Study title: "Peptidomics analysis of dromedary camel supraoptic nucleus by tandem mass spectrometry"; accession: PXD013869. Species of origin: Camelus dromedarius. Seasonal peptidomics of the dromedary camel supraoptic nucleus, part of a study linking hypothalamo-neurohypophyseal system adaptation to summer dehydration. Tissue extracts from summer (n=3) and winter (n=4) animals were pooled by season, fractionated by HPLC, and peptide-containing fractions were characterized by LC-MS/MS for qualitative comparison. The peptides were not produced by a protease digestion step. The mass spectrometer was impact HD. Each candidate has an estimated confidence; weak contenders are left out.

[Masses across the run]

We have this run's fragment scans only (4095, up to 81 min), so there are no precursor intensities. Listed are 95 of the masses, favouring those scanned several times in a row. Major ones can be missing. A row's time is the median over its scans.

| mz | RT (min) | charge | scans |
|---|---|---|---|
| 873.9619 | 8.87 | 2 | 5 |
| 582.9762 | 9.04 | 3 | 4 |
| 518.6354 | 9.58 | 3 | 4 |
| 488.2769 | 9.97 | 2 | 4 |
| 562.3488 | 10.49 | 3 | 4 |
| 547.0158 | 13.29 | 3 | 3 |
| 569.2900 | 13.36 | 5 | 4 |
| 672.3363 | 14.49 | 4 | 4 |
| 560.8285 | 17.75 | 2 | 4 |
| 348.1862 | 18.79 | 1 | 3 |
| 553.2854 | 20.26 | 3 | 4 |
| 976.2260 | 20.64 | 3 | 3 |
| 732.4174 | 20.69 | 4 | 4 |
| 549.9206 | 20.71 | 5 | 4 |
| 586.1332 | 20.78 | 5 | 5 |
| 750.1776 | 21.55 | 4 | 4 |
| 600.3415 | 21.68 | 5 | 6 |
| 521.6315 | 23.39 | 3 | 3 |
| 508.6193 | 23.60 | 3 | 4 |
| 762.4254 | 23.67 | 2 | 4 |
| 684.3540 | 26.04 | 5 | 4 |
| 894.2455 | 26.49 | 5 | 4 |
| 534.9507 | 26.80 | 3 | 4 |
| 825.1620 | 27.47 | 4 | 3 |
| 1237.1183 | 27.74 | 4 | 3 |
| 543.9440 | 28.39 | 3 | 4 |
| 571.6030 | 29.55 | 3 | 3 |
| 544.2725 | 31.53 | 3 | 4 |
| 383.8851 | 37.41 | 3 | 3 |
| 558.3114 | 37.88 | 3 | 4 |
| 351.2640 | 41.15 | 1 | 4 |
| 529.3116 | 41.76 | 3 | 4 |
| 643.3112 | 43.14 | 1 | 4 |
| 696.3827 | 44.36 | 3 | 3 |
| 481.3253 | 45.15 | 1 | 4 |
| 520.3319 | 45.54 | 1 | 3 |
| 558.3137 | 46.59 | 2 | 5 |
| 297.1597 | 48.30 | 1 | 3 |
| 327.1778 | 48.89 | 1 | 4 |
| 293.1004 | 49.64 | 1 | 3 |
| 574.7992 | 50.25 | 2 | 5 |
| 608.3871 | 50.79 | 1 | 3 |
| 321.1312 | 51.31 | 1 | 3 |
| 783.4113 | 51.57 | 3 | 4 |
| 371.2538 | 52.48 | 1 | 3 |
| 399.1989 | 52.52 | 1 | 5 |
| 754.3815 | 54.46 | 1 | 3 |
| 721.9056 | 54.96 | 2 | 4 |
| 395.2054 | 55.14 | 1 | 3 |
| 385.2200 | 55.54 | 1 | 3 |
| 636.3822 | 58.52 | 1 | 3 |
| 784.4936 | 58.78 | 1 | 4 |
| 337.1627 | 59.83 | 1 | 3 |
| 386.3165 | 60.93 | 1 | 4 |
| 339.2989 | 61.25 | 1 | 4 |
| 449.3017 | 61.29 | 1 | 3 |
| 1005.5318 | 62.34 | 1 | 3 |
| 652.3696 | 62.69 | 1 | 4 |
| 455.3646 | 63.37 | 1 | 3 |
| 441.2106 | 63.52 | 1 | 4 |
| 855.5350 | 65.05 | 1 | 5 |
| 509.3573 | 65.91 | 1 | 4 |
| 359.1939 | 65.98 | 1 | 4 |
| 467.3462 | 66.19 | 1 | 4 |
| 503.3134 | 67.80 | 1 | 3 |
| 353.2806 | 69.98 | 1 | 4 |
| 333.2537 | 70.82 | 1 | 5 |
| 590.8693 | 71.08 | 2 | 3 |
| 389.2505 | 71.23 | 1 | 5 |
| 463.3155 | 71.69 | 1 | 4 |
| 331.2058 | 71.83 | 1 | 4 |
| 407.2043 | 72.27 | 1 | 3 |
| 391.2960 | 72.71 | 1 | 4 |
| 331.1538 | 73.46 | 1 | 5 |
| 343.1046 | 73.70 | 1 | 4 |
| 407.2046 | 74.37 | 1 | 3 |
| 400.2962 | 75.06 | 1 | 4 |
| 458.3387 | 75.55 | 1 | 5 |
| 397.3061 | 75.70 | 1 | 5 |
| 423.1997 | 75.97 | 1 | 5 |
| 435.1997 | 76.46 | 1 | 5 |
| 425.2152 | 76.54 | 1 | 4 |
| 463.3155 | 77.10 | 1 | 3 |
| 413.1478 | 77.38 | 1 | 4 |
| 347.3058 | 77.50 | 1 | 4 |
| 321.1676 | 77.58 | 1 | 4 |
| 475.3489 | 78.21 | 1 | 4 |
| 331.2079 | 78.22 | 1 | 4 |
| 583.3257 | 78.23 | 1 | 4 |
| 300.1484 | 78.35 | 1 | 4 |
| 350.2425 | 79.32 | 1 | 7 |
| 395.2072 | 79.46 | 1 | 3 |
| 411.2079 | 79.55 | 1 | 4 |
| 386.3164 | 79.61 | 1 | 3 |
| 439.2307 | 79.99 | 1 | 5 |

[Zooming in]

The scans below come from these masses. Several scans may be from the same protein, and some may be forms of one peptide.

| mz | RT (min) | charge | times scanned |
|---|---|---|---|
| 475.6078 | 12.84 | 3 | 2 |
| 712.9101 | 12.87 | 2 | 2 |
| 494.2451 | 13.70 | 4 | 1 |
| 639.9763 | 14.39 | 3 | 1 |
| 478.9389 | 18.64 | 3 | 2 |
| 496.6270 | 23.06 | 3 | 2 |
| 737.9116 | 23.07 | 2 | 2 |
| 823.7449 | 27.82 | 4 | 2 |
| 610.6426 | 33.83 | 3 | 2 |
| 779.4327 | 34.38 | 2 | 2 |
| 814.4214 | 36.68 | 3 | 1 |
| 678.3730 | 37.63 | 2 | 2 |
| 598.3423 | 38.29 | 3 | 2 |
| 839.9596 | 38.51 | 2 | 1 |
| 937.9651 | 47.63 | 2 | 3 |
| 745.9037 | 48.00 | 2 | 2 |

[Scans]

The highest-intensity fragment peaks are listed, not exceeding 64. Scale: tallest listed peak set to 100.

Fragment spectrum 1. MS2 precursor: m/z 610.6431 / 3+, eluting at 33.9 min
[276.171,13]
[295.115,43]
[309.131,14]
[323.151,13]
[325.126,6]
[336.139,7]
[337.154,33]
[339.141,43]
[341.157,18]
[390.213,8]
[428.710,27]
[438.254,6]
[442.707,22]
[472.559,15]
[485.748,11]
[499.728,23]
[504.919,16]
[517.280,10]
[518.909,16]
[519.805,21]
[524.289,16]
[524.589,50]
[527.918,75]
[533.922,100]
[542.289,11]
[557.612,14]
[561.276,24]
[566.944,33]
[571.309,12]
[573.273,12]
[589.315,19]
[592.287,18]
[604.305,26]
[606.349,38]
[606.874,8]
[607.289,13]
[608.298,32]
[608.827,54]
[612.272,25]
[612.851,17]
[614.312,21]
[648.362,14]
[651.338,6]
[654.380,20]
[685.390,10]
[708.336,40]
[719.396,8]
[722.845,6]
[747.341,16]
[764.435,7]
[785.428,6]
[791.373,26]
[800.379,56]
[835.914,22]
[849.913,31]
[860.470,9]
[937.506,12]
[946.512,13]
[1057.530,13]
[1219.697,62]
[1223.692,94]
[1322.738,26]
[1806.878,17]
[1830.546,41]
Candidate: DEARFAGHNFRNPSVL
Reliability: fairly high, 90%
Not ruled out: none
From: phosphopyruvate hydratase (Cadr_000029355, A0A5N4C6G2)
Labelled peaks:
800.379: b14++
708.336: b12++
337.154: b6-NH3++
849.913: b15++
791.373: b14-H2O++
499.728: b9++
442.707: b8++
747.341: b7
946.512: y8
542.289: y9++

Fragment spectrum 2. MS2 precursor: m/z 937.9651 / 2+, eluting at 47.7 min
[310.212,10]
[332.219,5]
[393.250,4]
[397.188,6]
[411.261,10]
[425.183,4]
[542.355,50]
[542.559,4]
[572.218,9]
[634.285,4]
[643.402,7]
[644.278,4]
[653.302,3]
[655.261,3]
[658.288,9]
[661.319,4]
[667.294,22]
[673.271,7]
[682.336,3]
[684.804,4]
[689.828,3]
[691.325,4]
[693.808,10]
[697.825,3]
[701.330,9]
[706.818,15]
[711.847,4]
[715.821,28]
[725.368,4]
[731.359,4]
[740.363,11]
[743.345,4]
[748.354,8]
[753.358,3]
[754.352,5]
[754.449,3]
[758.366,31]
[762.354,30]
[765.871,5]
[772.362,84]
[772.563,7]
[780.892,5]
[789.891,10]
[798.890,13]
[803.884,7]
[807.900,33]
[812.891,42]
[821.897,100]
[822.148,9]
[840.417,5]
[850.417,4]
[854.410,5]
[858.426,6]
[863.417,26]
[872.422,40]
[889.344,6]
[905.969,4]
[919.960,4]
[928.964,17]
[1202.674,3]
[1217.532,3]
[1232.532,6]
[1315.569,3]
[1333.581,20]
Candidate: YGGFM[+15.9949]TSEKSQTPLVTL
Reliability: high, 99%
Not ruled out: none
From: Beta-endorphin (POMC, P01203)
Labelled peaks:
821.897: b15++
772.362: b14++
542.355: y5
812.891: b15-H2O++
872.422: b16++
715.821: b13++
863.417: b16-H2O++
667.294: b12++
1333.581: b12
928.964: precursor-H2O++
706.818: b13-H2O++
310.212: internal PLV
411.261: internal TPLV
658.288: b12-H2O++
572.218: b5
643.402: y6
673.271: b6
1232.532: b11
397.188: a4
889.344: b8
332.219: y3
425.183: b4
905.969: precursor-CH4SO++
655.261: b6-H2O
1202.674: y11
1315.569: b12-H2O

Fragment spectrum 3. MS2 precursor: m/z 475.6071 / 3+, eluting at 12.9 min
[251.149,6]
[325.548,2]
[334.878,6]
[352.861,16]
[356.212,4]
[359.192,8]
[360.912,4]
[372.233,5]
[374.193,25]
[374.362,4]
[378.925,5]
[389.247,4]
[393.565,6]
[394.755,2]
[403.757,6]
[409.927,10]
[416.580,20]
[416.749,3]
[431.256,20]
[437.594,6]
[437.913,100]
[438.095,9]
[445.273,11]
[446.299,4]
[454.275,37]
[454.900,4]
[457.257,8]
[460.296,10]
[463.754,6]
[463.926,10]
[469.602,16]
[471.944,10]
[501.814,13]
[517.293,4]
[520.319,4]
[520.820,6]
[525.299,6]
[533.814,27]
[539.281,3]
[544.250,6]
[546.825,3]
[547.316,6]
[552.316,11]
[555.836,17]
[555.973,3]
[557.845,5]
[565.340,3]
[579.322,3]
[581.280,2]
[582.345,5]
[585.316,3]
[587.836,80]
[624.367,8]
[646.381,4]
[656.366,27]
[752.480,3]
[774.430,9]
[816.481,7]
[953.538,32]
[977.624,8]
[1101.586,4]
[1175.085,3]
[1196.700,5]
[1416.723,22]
Candidate: IHAKRVTIM[+15.9949]PKD
Reliability: high, 99%
Not ruled out: none
From: Histone H3 (Histone H3, A0A5N4CP29)
Labelled peaks:
437.913: y11+++
587.836: y10++
454.275: precursor-CH4SO+++
533.814: b9++
656.366: y11++
555.836: y10-CH4SO++
469.602: precursor-H2O+++
552.316: y9++
460.296: b8++
359.192: y3
624.367: y11-CH4SO++
251.149: b2
403.757: b7++
525.299: b9-NH3++
582.345: b10++
520.319: y9-CH4SO++
646.381: b11++
579.322: y10-NH3++
394.755: b7-H2O++

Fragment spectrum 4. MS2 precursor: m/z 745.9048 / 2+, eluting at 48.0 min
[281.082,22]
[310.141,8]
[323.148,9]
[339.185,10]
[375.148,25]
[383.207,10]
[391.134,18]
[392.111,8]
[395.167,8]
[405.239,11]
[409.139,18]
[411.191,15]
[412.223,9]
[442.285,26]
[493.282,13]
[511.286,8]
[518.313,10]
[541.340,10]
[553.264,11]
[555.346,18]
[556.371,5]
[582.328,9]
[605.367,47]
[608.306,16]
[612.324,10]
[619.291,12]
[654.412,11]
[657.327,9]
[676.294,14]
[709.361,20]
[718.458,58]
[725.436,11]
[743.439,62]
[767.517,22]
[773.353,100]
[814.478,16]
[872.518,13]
Candidate: TVIKYLPGPLQDM[+15.9949]
Reliability: low, 50%
Not ruled out: TVLKYLPGPLQDM[+15.9949] (low, 50%)
From: Complexin-1 (Cadr_000002409, A0A5N4EI57)
Labelled peaks, taking the likeliest candidate:
773.353: y7
718.458: b6
605.367: b5
442.285: b4
281.082: y2
709.361: y7-CH4SO
409.139: y3
391.134: y3-H2O
608.306: internal PGPLQD
676.294: y6
493.282: internal PGPLQ
872.518: b8
619.291: y5
392.111: y3-NH3

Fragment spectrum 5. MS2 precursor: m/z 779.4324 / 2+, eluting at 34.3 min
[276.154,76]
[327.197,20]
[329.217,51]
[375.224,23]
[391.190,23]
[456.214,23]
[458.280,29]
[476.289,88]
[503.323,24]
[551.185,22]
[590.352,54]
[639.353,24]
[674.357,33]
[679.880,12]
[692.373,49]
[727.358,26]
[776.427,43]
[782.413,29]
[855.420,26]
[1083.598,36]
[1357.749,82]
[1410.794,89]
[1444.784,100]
Candidate: ISKFTDYISKVKE
Reliability: high, 99%
Not ruled out: none
From: PRA1 family protein (Cadr_000020569, A0A5N4CYR8)
Labelled peaks:
1444.784: y12
1410.794: b12
476.289: b4
1357.749: y11
276.154: y2
590.352: y5
329.217: b3
692.373: b6
674.357: b6-H2O
458.280: b4-H2O
855.420: b7
503.323: y4
375.224: y3

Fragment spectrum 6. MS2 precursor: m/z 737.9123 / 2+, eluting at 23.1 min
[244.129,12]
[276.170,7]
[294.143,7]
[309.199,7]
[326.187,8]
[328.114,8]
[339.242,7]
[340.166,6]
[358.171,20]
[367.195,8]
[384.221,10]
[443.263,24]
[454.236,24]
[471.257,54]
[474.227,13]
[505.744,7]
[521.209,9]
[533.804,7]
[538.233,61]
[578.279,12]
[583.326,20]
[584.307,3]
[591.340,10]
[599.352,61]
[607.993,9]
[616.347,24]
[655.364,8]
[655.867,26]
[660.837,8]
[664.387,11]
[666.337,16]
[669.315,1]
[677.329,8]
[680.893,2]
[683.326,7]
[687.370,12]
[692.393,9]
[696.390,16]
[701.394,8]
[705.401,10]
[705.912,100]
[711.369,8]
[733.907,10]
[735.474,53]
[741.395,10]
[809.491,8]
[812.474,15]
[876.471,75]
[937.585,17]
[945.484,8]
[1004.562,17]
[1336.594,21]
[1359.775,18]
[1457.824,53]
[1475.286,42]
Candidate: DKNLKPIKPM[+15.9949]QF
Reliability: high, 99%
Not ruled out: none
From: Phosphoglycerate mutase (Cadr_000009383, A0A5N4DKB4)
Labelled peaks:
705.912: precursor-CH4SO++
876.471: y7
599.352: b5
538.233: y4
471.257: b4
443.263: a4
616.347: y10++
454.236: b4-NH3
358.171: b3
583.326: internal PIKPM[+15.9949]
1359.775: y11
937.585: b8
1004.562: y8
666.337: y5
812.474: y7-CH4SO
244.129: b2
591.340: b10++
521.209: y4-NH3
655.364: b11++
809.491: b7
339.242: internal LKP
294.143: y2
340.166: b3-H2O

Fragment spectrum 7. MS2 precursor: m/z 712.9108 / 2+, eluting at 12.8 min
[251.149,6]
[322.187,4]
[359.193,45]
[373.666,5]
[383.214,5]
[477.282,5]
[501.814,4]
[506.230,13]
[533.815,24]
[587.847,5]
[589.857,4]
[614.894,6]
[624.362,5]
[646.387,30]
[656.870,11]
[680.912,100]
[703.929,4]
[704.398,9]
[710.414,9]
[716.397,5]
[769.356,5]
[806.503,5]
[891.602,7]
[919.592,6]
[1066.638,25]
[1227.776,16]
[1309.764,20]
The same neutral mass as scan 3, at another charge and at about the same time. Recurring here: scan 3's b2, b9++, b11++, y3 and y10++.
Candidate: IHAKRVTIM[+15.9949]PKD
Reliability: high, 99%
Not ruled out: none
From: Histone H3 (Histone H3, A0A5N4CP29)
Labelled peaks:
680.912: precursor-CH4SO++
359.193: y3
646.387: b11++
1066.638: b9
533.815: b9++
1227.776: b11-CH4SO
506.230: y4
704.398: precursor-NH3++
891.602: a8
251.149: b2
919.592: b8
587.847: y10++
806.503: b7
322.187: b3

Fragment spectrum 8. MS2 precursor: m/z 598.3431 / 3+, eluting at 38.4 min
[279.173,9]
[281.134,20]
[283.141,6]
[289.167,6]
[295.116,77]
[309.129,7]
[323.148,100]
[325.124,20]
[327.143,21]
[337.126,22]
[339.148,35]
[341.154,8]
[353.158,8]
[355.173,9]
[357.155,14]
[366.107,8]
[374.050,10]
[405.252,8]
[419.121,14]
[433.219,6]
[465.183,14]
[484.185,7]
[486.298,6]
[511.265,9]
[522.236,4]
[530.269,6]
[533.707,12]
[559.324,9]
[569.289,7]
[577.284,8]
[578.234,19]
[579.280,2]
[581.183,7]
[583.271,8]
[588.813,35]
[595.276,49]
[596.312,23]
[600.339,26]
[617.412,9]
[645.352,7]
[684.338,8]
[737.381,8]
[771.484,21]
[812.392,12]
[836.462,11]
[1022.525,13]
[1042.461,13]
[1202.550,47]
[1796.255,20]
Candidate: VIKYLPGPLQDM[+15.9949]FKK
Reliability: low, 45%
Not ruled out: VLKYLPGPLQDM[+15.9949]FKK (low, 45%)
From: Complexin-1 (Cadr_000002409, A0A5N4EI57)
Labelled peaks, taking the likeliest candidate:
588.813: y10++
771.484: b7
1022.525: y8
812.392: y6
617.412: b5
405.252: y3-NH3
684.338: y5
569.289: y4
645.352: y11++
486.298: b4-H2O

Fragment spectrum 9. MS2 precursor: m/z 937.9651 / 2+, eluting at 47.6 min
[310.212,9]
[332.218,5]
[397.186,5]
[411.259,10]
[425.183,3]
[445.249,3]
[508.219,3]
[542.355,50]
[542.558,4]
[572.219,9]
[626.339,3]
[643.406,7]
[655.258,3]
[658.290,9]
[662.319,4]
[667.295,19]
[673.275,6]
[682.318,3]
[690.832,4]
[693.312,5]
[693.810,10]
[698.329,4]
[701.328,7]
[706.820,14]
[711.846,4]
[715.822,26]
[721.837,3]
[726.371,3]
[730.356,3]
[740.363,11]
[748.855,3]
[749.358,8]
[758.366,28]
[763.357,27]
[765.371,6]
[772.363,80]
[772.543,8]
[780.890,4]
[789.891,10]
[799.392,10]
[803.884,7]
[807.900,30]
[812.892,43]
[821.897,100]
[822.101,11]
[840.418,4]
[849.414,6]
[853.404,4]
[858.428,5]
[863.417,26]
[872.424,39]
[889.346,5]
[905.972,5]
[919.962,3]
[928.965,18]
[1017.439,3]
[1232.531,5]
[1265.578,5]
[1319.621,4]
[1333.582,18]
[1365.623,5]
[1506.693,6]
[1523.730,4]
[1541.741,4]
The same precursor as scan 2 and at about the same time. Shared peaks include that scan's b12++, b13++, b14++, b15++, b16++, y3, y5 and y6.
Candidate: YGGFM[+15.9949]TSEKSQTPLVTL
Reliability: high, 99%
Not ruled out: none
From: Beta-endorphin (POMC, P01203)
Labelled peaks:
821.897: b15++
772.363: b14++
542.355: y5
812.892: b15-H2O++
872.424: b16++
763.357: b14-H2O++
863.417: b16-H2O++
715.822: b13++
667.295: b12++
928.965: precursor-H2O++
1333.582: b12
706.820: b13-H2O++
411.259: internal TPLV
572.219: b5
310.212: internal PLV
658.290: b12-H2O++
643.406: y6
673.275: b6
397.186: a4
1232.531: b11
889.346: b8
905.972: precursor-CH4SO++
332.218: y3
1017.439: b9
425.183: b4
655.258: b6-H2O
508.219: b5-CH4SO
445.249: internal KSQT

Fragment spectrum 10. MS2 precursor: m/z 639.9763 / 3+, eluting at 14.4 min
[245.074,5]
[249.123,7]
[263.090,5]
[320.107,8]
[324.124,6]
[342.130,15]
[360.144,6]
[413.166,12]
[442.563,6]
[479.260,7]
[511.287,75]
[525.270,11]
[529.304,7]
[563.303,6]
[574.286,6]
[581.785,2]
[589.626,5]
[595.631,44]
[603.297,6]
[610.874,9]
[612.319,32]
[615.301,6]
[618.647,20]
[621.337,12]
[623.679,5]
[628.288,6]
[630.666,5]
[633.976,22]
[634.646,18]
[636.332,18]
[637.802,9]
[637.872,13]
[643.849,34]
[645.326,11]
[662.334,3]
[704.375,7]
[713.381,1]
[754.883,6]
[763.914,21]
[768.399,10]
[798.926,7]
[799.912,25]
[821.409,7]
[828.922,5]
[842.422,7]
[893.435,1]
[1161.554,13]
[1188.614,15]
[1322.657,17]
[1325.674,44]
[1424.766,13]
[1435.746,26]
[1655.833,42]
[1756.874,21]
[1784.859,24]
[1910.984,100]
Candidate: FEEM[+15.9949]KRKKNDIYGED
Reliability: fairly high, 90%
Not ruled out: none
From: a variant or close relative of Rab GDP dissociation inhibitor (Cadr_000002464, A0A5N4C2A3)
Labelled peaks:
1655.833: b13
1435.746: b11
799.912: b12++
1784.859: b14
633.976: precursor-H2O+++
1756.874: a14
618.647: precursor-CH4SO+++
1322.657: b10
320.107: y3
249.123: a2
821.409: y13++
245.074: y2-H2O
263.090: y2

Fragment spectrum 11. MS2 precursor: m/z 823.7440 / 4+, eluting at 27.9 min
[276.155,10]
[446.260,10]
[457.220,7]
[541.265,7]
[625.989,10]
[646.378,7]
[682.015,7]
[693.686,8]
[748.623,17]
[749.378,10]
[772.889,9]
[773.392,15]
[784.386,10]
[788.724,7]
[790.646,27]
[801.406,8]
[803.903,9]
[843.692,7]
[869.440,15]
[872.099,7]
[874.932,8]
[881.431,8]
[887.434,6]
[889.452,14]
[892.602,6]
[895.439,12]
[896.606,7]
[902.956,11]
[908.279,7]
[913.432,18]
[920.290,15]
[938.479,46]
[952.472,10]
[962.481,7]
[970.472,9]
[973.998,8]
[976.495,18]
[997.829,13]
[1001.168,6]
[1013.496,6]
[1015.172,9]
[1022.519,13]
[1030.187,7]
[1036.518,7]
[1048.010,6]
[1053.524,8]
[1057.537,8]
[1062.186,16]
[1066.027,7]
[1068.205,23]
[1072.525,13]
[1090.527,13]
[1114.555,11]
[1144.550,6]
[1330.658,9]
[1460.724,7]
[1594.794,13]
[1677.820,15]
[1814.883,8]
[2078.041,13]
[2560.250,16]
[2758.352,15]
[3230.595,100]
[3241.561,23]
Candidate: no reliable match

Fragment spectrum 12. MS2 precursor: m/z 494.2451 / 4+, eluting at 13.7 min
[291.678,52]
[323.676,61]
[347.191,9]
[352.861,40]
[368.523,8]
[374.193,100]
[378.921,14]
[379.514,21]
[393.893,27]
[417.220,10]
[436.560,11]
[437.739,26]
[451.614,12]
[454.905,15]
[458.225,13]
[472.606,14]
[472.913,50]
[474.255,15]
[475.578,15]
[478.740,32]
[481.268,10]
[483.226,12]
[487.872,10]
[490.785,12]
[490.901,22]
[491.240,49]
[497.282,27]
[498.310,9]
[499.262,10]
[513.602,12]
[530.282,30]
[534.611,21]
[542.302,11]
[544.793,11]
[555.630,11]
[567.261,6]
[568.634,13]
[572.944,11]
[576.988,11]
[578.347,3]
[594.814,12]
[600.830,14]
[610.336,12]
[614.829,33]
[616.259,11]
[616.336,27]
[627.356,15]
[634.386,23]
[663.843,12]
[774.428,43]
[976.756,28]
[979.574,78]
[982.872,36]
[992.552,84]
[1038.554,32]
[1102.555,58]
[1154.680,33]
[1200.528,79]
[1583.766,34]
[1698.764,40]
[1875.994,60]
Candidate: none found

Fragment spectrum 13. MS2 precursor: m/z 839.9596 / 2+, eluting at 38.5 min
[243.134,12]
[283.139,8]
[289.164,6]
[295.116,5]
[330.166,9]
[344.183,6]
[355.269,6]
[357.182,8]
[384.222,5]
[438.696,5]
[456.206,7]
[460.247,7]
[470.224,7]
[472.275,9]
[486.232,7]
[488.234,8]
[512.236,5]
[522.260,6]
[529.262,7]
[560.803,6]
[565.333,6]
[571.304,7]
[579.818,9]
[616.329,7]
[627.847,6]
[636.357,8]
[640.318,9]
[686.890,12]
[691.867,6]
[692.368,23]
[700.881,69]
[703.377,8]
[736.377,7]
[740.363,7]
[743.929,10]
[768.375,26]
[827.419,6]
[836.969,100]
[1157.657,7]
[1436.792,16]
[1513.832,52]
Candidate: LESSAKSKINVNEIF
Reliability: high, 99%
Not ruled out: none
From: small monomeric GTPase (Cadr_000017041, A0A5N4DGN1)
Labelled peaks:
700.881: b13++
1513.832: b14
692.368: b13-NH3++
1436.792: y13
243.134: b2
330.166: b3
636.357: b12++
357.182: internal NEI
488.234: b5
703.377: b7
460.247: a5
1157.657: b11
470.224: b5-H2O
616.329: b6
627.847: b12-NH3++
691.867: b13-H2O++
522.260: y4

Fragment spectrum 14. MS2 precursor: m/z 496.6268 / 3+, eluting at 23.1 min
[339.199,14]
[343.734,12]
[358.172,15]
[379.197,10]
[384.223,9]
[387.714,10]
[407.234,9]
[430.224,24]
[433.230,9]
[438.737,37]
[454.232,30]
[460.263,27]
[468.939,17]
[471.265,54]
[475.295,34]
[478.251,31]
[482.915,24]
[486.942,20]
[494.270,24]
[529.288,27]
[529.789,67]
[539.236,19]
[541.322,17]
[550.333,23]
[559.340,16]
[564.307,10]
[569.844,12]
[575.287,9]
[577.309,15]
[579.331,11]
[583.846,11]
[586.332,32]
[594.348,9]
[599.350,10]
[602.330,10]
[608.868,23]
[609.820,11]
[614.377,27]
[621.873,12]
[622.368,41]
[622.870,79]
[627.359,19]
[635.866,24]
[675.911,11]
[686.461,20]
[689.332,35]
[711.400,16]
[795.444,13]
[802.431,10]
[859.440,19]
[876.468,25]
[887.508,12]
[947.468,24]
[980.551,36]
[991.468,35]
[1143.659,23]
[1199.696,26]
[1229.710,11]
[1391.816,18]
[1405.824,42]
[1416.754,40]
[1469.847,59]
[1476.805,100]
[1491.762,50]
Candidate: M[+15.9949]LKGENLGKAIVKA
Reliability: high, 99%
Not ruled out: none
From: Prostaglandin reductase 1 (Cadr_000016032, A0A5N4EB94)
Labelled peaks:
529.789: b10++
689.332: b6
475.295: precursor-CH4SO+++
586.332: b11++
614.377: y12++
494.270: b9++
635.866: b12++
430.224: b8++
550.333: y11++
686.461: y7
859.440: b8
627.359: b12-NH3++
541.322: y11-H2O++
795.444: b8-CH4SO
343.734: y7++
575.287: b5

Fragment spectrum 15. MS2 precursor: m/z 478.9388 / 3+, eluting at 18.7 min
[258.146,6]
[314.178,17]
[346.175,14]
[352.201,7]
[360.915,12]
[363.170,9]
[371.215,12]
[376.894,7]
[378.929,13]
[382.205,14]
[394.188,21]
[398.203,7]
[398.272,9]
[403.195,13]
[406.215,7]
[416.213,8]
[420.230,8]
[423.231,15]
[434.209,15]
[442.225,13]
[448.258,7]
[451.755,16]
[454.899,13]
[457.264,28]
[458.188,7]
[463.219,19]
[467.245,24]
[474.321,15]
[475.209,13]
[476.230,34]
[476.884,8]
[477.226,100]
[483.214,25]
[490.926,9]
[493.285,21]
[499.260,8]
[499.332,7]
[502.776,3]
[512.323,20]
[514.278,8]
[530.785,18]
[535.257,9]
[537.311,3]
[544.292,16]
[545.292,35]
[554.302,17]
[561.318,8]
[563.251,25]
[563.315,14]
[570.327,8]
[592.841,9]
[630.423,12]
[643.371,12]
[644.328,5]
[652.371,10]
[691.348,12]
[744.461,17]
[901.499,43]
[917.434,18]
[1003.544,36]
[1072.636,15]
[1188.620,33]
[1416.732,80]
Candidate: M[+15.9949]SKAEKNGVKITL
Reliability: high, 99%
Not ruled out: none
From: Phosphoglycerate kinase (Cadr_000003108, A0A5N4C286)
Labelled peaks:
545.292: b10++
563.251: b5
394.188: b7-H2O++
744.461: y7
1072.636: y10
434.209: b4
474.321: y4
346.175: b6++
403.195: b7++
630.423: y6
691.348: b6
652.371: b12++
398.272: internal GVKI
363.170: b3
535.257: a5
416.213: internal SKAE
499.260: b5-CH4SO
406.215: a4

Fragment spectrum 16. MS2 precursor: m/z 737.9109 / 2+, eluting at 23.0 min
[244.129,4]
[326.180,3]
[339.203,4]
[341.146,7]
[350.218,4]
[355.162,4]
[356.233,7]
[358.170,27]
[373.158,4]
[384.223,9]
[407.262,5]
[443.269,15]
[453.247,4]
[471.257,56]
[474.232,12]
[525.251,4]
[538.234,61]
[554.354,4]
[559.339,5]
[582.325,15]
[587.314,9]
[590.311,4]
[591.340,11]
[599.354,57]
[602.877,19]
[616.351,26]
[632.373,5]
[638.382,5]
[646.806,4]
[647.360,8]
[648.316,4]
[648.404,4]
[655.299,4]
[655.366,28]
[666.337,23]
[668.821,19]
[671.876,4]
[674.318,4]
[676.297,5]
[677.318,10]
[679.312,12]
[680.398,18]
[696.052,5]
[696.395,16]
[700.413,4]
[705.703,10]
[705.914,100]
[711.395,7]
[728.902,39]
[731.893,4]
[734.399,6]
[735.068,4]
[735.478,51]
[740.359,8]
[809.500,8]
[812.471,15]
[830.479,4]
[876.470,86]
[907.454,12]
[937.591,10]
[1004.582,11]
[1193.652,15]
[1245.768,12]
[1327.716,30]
The same precursor as scan 6 and at about the same time. Recurring here: that scan's b8, b10++, b11++, y4, y5, y7, y8 and y10++.
Candidate: DKNLKPIKPM[+15.9949]QF
Reliability: high, 99%
Not ruled out: none
From: Phosphoglycerate mutase (Cadr_000009383, A0A5N4DKB4)
Labelled peaks:
705.914: precursor-CH4SO++
876.470: y7
538.234: y4
599.354: b5
471.257: b4
728.902: precursor-H2O++
655.366: b11++
358.170: b3
616.351: y10++
666.337: y5
680.398: y11++
696.395: b6
582.325: b5-NH3
443.269: a4
812.471: y7-CH4SO
474.232: y4-CH4SO
591.340: b10++
1004.582: y8
937.591: b8
809.500: b7
341.146: b3-NH3
356.233: internal KNL
711.395: internal PIKPM[+15.9949]Q
559.339: y9++
453.247: b4-H2O
671.876: y11-NH3++
648.404: y11-CH4SO++
244.129: b2
373.158: internal PM[+15.9949]Q

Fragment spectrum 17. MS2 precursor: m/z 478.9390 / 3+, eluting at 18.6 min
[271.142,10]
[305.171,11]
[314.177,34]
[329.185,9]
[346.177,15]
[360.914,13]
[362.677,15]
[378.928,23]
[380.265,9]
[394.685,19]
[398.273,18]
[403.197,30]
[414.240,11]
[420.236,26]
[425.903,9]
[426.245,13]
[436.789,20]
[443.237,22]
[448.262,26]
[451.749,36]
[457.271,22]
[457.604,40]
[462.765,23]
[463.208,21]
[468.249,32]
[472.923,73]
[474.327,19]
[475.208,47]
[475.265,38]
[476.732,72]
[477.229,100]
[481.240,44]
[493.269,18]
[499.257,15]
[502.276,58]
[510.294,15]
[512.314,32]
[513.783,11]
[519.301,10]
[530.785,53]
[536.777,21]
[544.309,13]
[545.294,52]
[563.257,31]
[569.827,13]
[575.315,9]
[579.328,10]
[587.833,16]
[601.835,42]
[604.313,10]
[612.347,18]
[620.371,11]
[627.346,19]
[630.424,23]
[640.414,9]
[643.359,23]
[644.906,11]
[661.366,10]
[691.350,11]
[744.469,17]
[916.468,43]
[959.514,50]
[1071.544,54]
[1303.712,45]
Same precursor as scan 15 and at about the same time. Recurring here: scan 15's b5, b6, b6++, b7++, b10++, y4, y6 and y7.
Candidate: M[+15.9949]SKAEKNGVKITL
Reliability: high, 99%
Not ruled out: none
From: Phosphoglycerate kinase (Cadr_000003108, A0A5N4C286)
Labelled peaks:
545.294: b10++
1303.712: b12
481.240: b9++
601.835: b11++
457.604: precursor-CH4SO+++
563.257: b5
403.197: b7++
643.359: b12-H2O++
630.424: y6
536.777: b10-NH3++
436.789: y8++
627.346: b6-CH4SO
474.327: y4
394.685: b7-NH3++
398.273: internal GVKI
744.469: y7
499.257: b5-CH4SO
346.177: b6++
691.350: b6
271.142: internal NGV
329.185: internal KAE

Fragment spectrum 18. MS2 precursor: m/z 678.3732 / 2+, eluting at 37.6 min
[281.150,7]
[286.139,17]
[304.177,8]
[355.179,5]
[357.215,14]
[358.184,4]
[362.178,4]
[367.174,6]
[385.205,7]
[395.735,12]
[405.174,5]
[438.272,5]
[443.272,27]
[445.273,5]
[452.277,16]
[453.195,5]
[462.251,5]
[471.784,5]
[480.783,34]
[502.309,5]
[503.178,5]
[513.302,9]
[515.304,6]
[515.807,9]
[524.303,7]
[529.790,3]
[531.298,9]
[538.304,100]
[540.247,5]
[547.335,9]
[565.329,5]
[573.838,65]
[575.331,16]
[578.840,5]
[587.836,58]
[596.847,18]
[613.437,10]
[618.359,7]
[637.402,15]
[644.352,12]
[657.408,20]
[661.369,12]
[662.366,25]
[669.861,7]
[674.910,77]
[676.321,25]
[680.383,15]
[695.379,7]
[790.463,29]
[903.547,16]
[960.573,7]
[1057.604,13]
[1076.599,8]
Candidate: FRASLSKLGDVY
Reliability: high, 99%
Not ruled out: none
From: Phosphoglycerate kinase (Cadr_000003108, A0A5N4C286)
Labelled peaks:
538.304: b10++
587.836: b11++
480.783: b9++
790.463: b7
443.272: b8-H2O++
662.366: b6
286.139: internal LGD
575.331: b5
452.277: b8++
903.547: b8
357.215: b3-H2O
1057.604: b10-H2O
644.352: b6-H2O
395.735: b7++
547.335: a5
304.177: b2
669.861: precursor-NH3++
385.205: internal LGDV
960.573: b9
281.150: y2
471.784: b9-H2O++
462.251: b4
578.840: b11-H2O++
453.195: y4
358.184: b3-NH3
529.790: b10-NH3++

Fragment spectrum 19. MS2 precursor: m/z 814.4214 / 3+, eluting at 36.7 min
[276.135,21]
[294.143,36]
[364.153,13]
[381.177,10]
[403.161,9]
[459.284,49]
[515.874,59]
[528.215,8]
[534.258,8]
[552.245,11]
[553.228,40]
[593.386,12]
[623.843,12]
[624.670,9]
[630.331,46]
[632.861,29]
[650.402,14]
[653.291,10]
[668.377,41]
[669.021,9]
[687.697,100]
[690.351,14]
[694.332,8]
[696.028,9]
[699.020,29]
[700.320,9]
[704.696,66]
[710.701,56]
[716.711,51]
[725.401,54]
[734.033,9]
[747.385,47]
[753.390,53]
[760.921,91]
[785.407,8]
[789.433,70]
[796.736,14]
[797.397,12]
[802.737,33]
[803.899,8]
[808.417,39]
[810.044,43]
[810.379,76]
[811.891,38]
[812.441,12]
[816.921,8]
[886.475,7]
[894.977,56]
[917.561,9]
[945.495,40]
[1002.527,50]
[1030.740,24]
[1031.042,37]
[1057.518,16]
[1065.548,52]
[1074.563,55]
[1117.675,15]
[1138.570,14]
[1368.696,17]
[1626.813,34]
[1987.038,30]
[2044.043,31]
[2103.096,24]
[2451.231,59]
Candidate: ILKHTGPGILSM[+15.9949]ANAGPNTNGSQF
Reliability: high, 99%
Not ruled out: none
From: Peptidyl-prolyl cis-trans isomerase (Cadr_000007702, A0A5N4DYG4)
Labelled peaks:
760.921: b15++
789.433: b16++
894.977: b18++
1074.563: b22++
725.401: b14++
1065.548: b22-H2O++
1002.527: b20++
459.284: b9++
668.377: b13++
945.495: b19++
808.417: precursor-H2O+++
1031.042: b21++
294.143: y2
2044.043: b21-NH3
1987.038: b20-NH3
632.861: b12++
276.135: y2-H2O
1117.675: b11
650.402: b6
1138.570: b23++
364.153: y3-NH3
593.386: b5
552.245: y5
381.177: y3
653.291: y6
917.561: b9
886.475: b18-NH3++

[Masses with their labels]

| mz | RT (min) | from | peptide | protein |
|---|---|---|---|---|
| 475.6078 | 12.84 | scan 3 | IHAKRVTIM[+15.9949]PKD | Histone H3 |
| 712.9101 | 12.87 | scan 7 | IHAKRVTIM[+15.9949]PKD | Histone H3 |
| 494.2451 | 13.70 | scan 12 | not assigned | - |
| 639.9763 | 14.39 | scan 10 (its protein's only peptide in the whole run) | FEEM[+15.9949]KRKKNDIYGED | a variant or close relative of Rab GDP dissociation inhibitor (A0A5N4C2A3) (rests on one peptide) |
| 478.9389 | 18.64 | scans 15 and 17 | M[+15.9949]SKAEKNGVKITL | Phosphoglycerate kinase (A0A5N4C286) |
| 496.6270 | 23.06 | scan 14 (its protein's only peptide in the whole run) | M[+15.9949]LKGENLGKAIVKA | Prostaglandin reductase 1 (A0A5N4EB94) (rests on one peptide) |
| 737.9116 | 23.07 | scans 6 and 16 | DKNLKPIKPM[+15.9949]QF | Phosphoglycerate mutase (A0A5N4DKB4) |
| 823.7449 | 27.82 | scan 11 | not assigned | - |
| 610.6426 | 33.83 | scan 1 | DEARFAGHNFRNPSVL | phosphopyruvate hydratase (A0A5N4C6G2) |
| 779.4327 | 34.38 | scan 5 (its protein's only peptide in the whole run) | ISKFTDYISKVKE | PRA1 family protein (A0A5N4CYR8) (rests on one peptide) |
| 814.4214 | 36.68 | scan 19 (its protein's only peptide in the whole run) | ILKHTGPGILSM[+15.9949]ANAGPNTNGSQF | Peptidyl-prolyl cis-trans isomerase (A0A5N4DYG4) (rests on one peptide) |
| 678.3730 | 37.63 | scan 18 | FRASLSKLGDVY | Phosphoglycerate kinase (A0A5N4C286) |
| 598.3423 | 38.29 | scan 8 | VIKYLPGPLQDM[+15.9949]FKK (I or L uncertain) | Complexin-1 (A0A5N4EI57) |
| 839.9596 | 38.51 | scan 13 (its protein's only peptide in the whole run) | LESSAKSKINVNEIF | small monomeric GTPase (A0A5N4DGN1) (rests on one peptide) |
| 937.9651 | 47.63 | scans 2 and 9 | YGGFM[+15.9949]TSEKSQTPLVTL | POMC |
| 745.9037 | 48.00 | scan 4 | TVIKYLPGPLQDM[+15.9949] (I or L uncertain) | Complexin-1 (A0A5N4EI57) |

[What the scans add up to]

- Scans 4 and 8: 2 peptides of Complexin-1 (Cadr_000002409, A0A5N4EI57). These scans cover residues 121-136 of its 136 residues.
- Scans 15, 17 and 18: 2 peptides of Phosphoglycerate kinase (Cadr_000003108, A0A5N4C286). These scans cover residues 150-161 and 270-282 of its 417 residues.